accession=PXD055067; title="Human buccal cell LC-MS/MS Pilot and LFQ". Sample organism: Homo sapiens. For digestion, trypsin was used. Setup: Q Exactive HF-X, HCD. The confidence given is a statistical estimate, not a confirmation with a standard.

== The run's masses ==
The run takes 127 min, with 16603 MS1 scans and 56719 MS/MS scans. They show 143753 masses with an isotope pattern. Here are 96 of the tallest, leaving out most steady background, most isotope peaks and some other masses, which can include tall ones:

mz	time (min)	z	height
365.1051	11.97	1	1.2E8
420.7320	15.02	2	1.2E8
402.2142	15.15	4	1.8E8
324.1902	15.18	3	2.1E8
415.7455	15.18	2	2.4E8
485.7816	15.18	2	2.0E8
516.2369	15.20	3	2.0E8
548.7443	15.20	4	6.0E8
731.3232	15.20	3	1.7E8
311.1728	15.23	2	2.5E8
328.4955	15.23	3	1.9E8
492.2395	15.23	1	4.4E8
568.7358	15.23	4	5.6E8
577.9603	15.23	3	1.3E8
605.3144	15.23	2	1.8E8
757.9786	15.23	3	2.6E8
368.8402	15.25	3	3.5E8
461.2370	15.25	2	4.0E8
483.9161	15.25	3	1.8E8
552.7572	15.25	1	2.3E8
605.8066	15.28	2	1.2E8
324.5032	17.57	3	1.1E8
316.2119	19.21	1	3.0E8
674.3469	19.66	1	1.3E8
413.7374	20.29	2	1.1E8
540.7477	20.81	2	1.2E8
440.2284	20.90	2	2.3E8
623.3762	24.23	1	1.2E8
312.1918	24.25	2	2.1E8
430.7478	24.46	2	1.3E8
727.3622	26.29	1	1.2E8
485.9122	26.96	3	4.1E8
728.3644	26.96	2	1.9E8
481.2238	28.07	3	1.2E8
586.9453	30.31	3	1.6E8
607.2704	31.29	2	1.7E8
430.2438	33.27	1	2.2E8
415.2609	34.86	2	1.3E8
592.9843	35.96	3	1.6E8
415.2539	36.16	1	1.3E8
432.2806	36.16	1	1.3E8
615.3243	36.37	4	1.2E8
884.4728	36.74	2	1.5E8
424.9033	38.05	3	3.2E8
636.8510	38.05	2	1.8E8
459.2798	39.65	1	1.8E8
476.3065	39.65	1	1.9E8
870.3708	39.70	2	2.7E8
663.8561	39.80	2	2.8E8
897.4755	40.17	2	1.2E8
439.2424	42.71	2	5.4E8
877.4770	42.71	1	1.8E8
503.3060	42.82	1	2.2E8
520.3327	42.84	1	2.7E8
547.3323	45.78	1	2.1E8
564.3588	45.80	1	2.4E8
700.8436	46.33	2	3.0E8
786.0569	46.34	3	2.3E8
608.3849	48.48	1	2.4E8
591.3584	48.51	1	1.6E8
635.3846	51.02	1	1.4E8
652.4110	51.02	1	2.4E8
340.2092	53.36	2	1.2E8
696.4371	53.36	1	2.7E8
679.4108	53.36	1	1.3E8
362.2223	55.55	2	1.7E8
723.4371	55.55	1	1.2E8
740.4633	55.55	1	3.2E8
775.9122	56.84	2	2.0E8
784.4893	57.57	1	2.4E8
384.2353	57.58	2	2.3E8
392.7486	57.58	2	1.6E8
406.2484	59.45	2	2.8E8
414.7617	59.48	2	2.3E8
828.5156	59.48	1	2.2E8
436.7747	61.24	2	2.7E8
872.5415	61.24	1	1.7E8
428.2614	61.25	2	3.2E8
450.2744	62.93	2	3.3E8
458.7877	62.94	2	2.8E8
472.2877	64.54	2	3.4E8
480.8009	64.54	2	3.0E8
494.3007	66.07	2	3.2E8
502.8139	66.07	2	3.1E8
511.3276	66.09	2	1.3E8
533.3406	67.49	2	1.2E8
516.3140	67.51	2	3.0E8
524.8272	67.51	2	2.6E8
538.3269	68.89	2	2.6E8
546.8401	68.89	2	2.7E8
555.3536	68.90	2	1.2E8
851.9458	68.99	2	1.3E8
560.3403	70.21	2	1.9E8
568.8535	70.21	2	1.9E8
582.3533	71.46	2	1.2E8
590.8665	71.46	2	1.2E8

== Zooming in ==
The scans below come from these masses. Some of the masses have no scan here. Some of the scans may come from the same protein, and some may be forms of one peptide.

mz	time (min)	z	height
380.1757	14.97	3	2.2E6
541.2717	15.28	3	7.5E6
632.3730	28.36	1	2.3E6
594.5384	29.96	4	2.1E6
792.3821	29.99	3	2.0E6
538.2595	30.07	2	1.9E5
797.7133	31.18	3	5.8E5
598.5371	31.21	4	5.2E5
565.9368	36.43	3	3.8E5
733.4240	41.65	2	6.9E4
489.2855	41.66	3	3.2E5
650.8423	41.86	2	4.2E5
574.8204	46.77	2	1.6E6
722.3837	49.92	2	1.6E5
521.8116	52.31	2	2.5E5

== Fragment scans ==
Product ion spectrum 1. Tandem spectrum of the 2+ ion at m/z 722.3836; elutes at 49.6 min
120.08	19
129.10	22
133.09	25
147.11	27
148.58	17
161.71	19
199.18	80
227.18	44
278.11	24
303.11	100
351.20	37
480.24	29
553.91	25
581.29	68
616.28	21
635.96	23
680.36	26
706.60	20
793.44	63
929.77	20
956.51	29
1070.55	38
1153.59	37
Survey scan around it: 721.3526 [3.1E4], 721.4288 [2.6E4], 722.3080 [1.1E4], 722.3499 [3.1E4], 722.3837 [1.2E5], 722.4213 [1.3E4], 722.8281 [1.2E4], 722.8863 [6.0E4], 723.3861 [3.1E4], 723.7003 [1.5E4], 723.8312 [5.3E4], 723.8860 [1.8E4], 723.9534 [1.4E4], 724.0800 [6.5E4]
Rank 1: LIM[Oxidation]NYLVTEGFK (prob. 99%)
Labelled peaks:
y1 +K	147.11
y3 +GF	351.20
y4 +E	480.24
y5 +T	581.29
y6 +V	680.36
y7 +L	793.44
y8 +Y	956.51
y9 +N	1070.55
b2 +LI	227.18
y1-H2O	129.10
y10-CH4SO	1153.59
a2	199.18
internal NY	278.11
imm. F	120.08

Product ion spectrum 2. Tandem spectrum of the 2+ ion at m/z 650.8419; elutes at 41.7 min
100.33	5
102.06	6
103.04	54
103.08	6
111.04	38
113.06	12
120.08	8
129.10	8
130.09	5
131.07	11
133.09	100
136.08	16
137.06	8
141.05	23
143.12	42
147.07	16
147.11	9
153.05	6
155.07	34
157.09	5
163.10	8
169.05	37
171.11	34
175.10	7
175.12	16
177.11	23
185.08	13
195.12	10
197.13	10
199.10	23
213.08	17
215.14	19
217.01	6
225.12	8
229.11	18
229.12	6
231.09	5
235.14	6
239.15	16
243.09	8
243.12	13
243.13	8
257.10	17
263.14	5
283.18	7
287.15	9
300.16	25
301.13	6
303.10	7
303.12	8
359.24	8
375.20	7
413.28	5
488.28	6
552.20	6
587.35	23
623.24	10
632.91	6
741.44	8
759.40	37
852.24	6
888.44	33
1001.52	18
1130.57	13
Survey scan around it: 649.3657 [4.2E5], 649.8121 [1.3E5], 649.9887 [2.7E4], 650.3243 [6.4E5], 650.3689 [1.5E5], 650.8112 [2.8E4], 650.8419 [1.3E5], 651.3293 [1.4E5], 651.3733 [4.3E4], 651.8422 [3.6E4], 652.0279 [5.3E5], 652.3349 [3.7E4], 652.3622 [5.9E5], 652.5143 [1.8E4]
Rank 1: AVELEGDVEALR (prob. 99%)
Labelled peaks:
y1 +R	175.12
y3 +AL	359.24
y4 +E	488.28
y5 +V	587.35
y7 +GD	759.40
y8 +E	888.44
y9 +L	1001.52
y10 +E	1130.57
b2 +AV	171.11
b3 +E	300.16
a2	143.12
imm. E	102.06

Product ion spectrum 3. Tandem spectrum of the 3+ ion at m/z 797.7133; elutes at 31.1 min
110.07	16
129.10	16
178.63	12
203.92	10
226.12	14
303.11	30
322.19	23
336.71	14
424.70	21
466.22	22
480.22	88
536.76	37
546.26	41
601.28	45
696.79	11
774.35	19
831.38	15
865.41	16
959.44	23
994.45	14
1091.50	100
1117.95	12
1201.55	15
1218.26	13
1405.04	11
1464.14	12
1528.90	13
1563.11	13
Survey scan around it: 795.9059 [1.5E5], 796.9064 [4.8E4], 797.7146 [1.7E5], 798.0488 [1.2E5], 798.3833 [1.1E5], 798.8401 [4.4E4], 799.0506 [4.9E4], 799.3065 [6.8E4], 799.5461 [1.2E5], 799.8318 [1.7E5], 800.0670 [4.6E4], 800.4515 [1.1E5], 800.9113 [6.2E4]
Rank 1: HLEHQEGQLEVPEEQM[Dioxidation]GQLK (prob. 35%)
Labelled peaks:
y7	865.41
y8 +E	994.45
y9 +P	1091.50
y9^2	546.26
b6	774.35
b7 +G	831.38
b8 +Q	959.44
b8^2	480.22
b9^2 +L	536.76
b10 +E	1201.55
b10^2	601.28
y1-H2O	129.10
imm. H	110.07

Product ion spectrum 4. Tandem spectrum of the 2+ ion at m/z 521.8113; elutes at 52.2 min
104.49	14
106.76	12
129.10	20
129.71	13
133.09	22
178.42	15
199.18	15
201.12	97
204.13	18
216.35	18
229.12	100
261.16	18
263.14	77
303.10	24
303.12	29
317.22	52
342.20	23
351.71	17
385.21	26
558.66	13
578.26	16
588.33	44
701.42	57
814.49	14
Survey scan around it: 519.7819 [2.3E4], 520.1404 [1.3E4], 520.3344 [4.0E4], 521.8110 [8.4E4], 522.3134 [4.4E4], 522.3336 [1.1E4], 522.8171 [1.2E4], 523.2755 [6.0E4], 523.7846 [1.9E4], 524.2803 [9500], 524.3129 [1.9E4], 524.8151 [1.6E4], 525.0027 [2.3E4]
Rank 1: DLLLAAELGK (prob. 99%)
Labelled peaks:
y2 +GK	204.13
y3 +L	317.22
y6 +AAE	588.33
y7 +L	701.42
y8 +L	814.49
b2 +DL	229.12
b3 +L	342.20
y1-H2O	129.10
a2	201.12
internal LAAE	385.21

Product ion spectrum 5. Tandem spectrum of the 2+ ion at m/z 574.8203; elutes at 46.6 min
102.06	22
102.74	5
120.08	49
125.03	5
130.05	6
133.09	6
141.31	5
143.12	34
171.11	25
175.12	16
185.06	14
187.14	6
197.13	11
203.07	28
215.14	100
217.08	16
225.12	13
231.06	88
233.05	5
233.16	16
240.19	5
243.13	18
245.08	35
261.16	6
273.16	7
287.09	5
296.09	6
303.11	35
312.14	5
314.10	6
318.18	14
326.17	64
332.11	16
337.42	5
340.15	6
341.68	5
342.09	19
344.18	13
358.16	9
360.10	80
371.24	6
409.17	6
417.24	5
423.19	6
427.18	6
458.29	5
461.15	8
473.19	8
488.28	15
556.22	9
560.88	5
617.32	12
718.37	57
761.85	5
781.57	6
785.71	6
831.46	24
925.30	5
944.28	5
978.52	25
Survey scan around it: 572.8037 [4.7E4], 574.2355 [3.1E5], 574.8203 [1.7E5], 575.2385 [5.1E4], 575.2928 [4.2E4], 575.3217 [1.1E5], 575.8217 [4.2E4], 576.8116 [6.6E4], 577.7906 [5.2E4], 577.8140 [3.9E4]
Rank 1: AVFLTEALER (prob. 99%)
Labelled peaks:
y1 +R	175.12
y3 +LE	417.24
y4 +A	488.28
y5 +E	617.32
y6 +T	718.37
y7 +L	831.46
y8 +F	978.52
b2 +AV	171.11
b3 +F	318.18
a2	143.12
internal LTE-H2O	326.17
internal LTE	344.18
imm. E	102.06
imm. F	120.08

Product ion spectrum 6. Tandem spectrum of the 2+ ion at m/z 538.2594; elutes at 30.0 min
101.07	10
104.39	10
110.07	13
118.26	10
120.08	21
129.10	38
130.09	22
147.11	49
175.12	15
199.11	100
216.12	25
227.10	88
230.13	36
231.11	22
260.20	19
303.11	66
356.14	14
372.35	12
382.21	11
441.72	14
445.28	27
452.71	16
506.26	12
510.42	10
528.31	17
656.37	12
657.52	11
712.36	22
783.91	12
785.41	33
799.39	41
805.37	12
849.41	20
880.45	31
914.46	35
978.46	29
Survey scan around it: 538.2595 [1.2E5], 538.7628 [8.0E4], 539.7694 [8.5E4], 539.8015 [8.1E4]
Rank 1: PEEQM[Oxidation]GQLK (prob. 99%)
Labelled peaks:
y1 +K	147.11
y2 +L	260.20
y4 +GQ	445.28
y7 +EQM[Oxidation]	849.41
y8 +E	978.46
b2 +PE	227.10
b3 +E	356.14
y1-H2O	129.10
y1-NH3	130.09
y5-CH4SO	528.31
y7-CH4SO	785.41
y8-CH4SO	914.46
a2	199.11
prec-CH4SO^2	506.26
imm. Q	101.07

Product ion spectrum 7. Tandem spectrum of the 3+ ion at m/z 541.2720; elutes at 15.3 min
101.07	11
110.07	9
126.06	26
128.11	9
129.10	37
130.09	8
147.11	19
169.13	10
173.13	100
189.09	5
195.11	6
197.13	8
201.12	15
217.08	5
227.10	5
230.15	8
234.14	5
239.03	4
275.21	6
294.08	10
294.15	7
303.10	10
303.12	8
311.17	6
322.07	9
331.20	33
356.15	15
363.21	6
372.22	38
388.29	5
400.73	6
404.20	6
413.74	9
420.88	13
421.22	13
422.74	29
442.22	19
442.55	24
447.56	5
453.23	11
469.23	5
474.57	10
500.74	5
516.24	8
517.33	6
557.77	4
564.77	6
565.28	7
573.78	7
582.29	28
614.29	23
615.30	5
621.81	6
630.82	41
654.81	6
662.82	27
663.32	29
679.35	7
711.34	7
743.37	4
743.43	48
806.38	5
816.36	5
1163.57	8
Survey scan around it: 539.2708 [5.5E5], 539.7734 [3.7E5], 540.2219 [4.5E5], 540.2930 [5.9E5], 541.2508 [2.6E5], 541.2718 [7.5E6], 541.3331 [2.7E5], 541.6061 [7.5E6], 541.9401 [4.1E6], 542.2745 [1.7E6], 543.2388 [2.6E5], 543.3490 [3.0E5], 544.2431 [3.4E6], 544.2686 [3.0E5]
Rank 1: TVPPPVNTHQEQM[Oxidation]K (prob. 90%)
Labelled peaks:
y1 +K	147.11
y2 +M[Oxidation]	294.15
y6	816.36
y10^2	614.29
y11^2 +P	662.82
y11^3	442.22
y12^2 +P	711.34
y12^3	474.57
b2 +TV	201.12
y1-H2O	129.10
y1-NH3	130.09
y2-CH4SO	230.15
y3-H2O	404.20
y5-CH4SO	615.30
y10-CH4SO	1163.57
y10-CH4SO^2	582.29
y11-CH4SO^2	630.82
y12-CH4SO^2	679.35
a2	173.13
internal PVN	311.17
imm. Q	101.07
imm. H	110.07
y11^3 M+1	442.55
y11^2 M+1	663.32

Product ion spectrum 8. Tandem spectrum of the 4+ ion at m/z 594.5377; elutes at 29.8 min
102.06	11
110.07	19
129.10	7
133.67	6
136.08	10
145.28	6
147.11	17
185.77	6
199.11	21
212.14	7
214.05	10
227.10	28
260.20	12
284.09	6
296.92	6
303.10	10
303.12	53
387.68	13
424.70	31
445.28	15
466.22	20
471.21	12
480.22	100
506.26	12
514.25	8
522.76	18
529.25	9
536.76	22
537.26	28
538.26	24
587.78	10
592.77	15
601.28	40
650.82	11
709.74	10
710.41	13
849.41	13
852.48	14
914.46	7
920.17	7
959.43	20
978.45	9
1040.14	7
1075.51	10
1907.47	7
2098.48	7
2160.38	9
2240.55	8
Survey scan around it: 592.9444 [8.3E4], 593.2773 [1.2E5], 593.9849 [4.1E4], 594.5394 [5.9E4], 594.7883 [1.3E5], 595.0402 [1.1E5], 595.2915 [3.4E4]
Relative to scan 6, the neutral mass is about 1299.62 Da heavier. Recurring here: that scan's y1, y2, y4, y7 and y8.
Rank 1: HLEHQEGQLEVPEEQM[Oxidation]GQLK (prob. 99%)
Labelled peaks:
y1 +K	147.11
y2 +L	260.20
y4 +GQ	445.28
y7 +EQM[Oxidation]	849.41
y8 +E	978.45
y9 +P	1075.51
y9^2	538.26
b6^2	387.68
b8 +GQ	959.43
b8^2	480.22
b9^2 +L	536.76
b10^2 +E	601.28
b11^2 +V	650.82
y1-H2O	129.10
y8-CH4SO	914.46
y9-CH4SO^2	506.26
y9-H2O^2	529.25
b8-H2O^2	471.21
b10-NH3^2	592.77
internal PE-CO	199.11
internal PE	227.10
imm. E	102.06
imm. H	110.07
b9^2 M+1	537.26

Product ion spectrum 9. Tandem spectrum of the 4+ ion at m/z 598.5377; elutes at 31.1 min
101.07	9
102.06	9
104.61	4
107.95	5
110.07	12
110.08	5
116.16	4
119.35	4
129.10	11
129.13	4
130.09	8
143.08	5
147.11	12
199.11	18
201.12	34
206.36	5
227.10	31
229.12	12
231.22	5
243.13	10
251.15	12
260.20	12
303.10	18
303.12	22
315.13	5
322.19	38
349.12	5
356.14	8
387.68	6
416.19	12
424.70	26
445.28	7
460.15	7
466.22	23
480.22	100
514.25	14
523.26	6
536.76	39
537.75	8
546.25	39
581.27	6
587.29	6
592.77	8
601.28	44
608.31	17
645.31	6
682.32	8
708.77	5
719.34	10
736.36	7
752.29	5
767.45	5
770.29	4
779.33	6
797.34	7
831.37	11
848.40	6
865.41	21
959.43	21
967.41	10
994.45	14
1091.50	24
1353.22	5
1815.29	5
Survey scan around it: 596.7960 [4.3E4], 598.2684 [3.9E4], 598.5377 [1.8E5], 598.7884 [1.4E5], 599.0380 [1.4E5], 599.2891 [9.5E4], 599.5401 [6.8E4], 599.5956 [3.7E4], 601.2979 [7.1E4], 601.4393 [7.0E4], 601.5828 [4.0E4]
Relative to scan 8, this peptide measures about 16.00 Da heavier. The peaks in common include scan 8's b6^2, b8, b8^2, b9^2, b10^2, y1, y2 and y4. Shifted by that mass, divided by the ion's charge: scan 8's y7 to 865.41, y8 to 994.45, y9 to 1091.50, y9^2 to 546.25.
Rank 1: HLEHQEGQLEVPEEQM[Dioxidation]GQLK (prob. 90%)
Labelled peaks:
y1 +K	147.11
y2 +L	260.20
y4 +GQ	445.28
y5 +M[Dioxidation]	608.31
y6 +Q	736.36
y7 +E	865.41
y8 +E	994.45
y9 +P	1091.50
y9^2	546.25
b2 +HL	251.15
b5 +EHQ	645.31
b6^2 +E	387.68
b7 +G	831.37
b7^2	416.19
b8 +Q	959.43
b8^2	480.22
b9^2 +L	536.76
b10^2 +E	601.28
y1-H2O	129.10
y1-NH3	130.09
y6-NH3	719.34
b10-NH3^2	592.77
internal PE-CO	199.11
internal EV-CO	201.12
internal PE	227.10
internal EV	229.12
internal LE	243.13
internal QEG	315.13
internal QM[Dioxidation]G	349.12
internal PEE	356.14
imm. Q	101.07
imm. E	102.06
imm. H	110.07

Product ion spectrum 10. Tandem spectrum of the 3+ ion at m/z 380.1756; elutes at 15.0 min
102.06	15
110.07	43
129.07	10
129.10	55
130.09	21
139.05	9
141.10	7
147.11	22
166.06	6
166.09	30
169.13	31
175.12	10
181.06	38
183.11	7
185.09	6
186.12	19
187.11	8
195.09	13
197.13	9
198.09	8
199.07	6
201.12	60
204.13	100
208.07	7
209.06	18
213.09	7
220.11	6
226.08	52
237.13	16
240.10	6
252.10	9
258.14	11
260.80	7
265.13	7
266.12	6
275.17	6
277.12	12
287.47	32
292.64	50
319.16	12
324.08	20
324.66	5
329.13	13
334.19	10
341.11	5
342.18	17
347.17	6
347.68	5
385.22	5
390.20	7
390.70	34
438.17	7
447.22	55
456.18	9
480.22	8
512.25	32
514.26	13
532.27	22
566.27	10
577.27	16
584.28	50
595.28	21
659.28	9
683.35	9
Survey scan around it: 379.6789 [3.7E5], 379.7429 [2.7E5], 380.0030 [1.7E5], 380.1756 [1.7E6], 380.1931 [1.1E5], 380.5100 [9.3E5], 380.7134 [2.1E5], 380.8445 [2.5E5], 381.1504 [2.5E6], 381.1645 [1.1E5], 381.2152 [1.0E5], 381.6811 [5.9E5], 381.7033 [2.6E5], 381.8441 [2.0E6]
Rank 1: ENDPVHGADGK (prob. 99%)
Labelled peaks:
y1 +K	147.11
y2 +G	204.13
y3 +D	319.16
y4 +A	390.20
y5 +G	447.22
y6 +H	584.28
y6^2	292.64
y7 +V	683.35
y7^2	342.18
y8^2 +P	390.70
y8^3	260.80
y1-H2O	129.10
y1-NH3	130.09
y2-H2O	186.12
y2-NH3	187.11
y6-H2O	566.27
b2-H2O	226.08
b3-H2O	341.11
a1	102.06
internal GA	129.07
internal PV-CO	169.13
internal DP-CO	185.09
internal HG	195.09
internal PV	197.13
internal DP	213.09
internal VH	237.13
internal HGA	266.12
internal PVH	334.19
internal PVHGAD	577.27
imm. H	110.07

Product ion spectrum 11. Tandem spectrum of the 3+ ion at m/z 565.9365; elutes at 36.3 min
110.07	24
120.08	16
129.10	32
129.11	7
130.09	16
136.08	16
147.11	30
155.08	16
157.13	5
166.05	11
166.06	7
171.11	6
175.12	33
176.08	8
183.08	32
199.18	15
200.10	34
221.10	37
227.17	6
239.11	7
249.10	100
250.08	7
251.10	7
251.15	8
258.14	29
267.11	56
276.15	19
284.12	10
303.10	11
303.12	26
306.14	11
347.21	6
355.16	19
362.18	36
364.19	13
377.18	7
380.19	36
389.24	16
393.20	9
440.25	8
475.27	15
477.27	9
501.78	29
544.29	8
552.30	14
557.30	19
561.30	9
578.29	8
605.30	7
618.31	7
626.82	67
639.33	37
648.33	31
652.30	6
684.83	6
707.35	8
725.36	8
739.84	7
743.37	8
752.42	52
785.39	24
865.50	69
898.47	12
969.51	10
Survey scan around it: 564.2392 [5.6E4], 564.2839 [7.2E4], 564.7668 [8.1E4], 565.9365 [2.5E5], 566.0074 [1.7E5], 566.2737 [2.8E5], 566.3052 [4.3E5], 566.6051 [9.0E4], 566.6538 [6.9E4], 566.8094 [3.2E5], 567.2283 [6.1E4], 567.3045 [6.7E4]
Rank 1: AQEDPGEALHSALSDR (prob. 99%)
Labelled peaks:
y1 +R	175.12
y3 +SD	377.18
y5 +AL	561.30
y6 +S	648.33
y7 +H	785.39
y7^2	393.20
y8 +L	898.47
y9 +A	969.51
y11^2 +GE	578.29
y12^2 +P	626.82
b2 +AQ	200.10
y14-H2O^2	739.84
b2-NH3	183.08
internal PGE	284.12
internal PGEA	355.16
internal PGEALH	605.30
imm. H	110.07

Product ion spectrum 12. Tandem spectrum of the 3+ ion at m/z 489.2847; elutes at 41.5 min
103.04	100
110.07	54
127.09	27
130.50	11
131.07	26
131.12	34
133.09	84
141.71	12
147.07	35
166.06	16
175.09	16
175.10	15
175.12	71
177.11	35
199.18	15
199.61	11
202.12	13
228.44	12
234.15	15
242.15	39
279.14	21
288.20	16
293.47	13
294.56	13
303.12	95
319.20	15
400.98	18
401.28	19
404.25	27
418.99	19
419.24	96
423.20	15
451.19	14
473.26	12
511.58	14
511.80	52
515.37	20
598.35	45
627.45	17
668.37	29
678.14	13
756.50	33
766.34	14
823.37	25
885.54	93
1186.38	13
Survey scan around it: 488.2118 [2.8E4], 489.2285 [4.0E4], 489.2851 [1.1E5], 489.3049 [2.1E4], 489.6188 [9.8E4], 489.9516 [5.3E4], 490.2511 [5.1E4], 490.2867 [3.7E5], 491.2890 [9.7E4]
Rank 1: LQTTHEELLLLR (prob. 99%)
Labelled peaks:
y1 +R	175.12
y2 +L	288.20
y3 +L	401.28
y5 +LL	627.45
y6 +E	756.50
y7 +E	885.54
y8^2 +H	511.80
b2 +LQ	242.15
y11-NH3^2	668.37
imm. H	110.07

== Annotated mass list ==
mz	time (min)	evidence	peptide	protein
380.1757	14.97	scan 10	ENDPVHGADGK	SPINK5
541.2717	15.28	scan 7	TVPPPVNTHQEQM[Oxidation]K	IVL
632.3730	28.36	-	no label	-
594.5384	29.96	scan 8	HLEHQEGQLEVPEEQM[Oxidation]GQLK	IVL
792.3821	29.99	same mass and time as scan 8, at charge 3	HLEHQEGQLEVPEEQM[Oxidation]GQLK	IVL
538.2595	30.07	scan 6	PEEQM[Oxidation]GQLK	IVL
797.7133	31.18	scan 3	HLEHQEGQLEVPEEQM[Dioxidation]GQLK (only a guess)	IVL, if the peptide is right
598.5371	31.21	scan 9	HLEHQEGQLEVPEEQM[Dioxidation]GQLK	IVL
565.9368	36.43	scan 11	AQEDPGEALHSALSDR	BICDL2
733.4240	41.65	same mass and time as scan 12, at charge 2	LQTTHEELLLLR	BICDL2
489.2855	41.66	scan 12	LQTTHEELLLLR	BICDL2
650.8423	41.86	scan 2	AVELEGDVEALR	BICDL2
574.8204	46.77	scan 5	AVFLTEALER	SPINK5
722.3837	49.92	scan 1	LIM[Oxidation]NYLVTEGFK	GID8
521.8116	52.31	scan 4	DLLLAAELGK	BICDL2

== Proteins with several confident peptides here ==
- Scans 2, 4, 11 and 12: 4 peptides of BICD family-like cargo adapter 2 (BICDL2, A1A5D9). These scans cover residues 60-69, 118-129, 234-245 and 392-407 of its 508 residues.
- Scans 5 and 10: 2 peptides of Serine protease inhibitor Kazal-type 5 (SPINK5, Q9NQ38). These scans cover residues 933-943 and 954-963 of its 1064 residues.
- Scans 6, 7, 8 and 9: 3 peptides of Involucrin (IVL, P07476). These scans cover residues 22-35 and 265-284 of its 585 residues. Scan 3 may belong here too.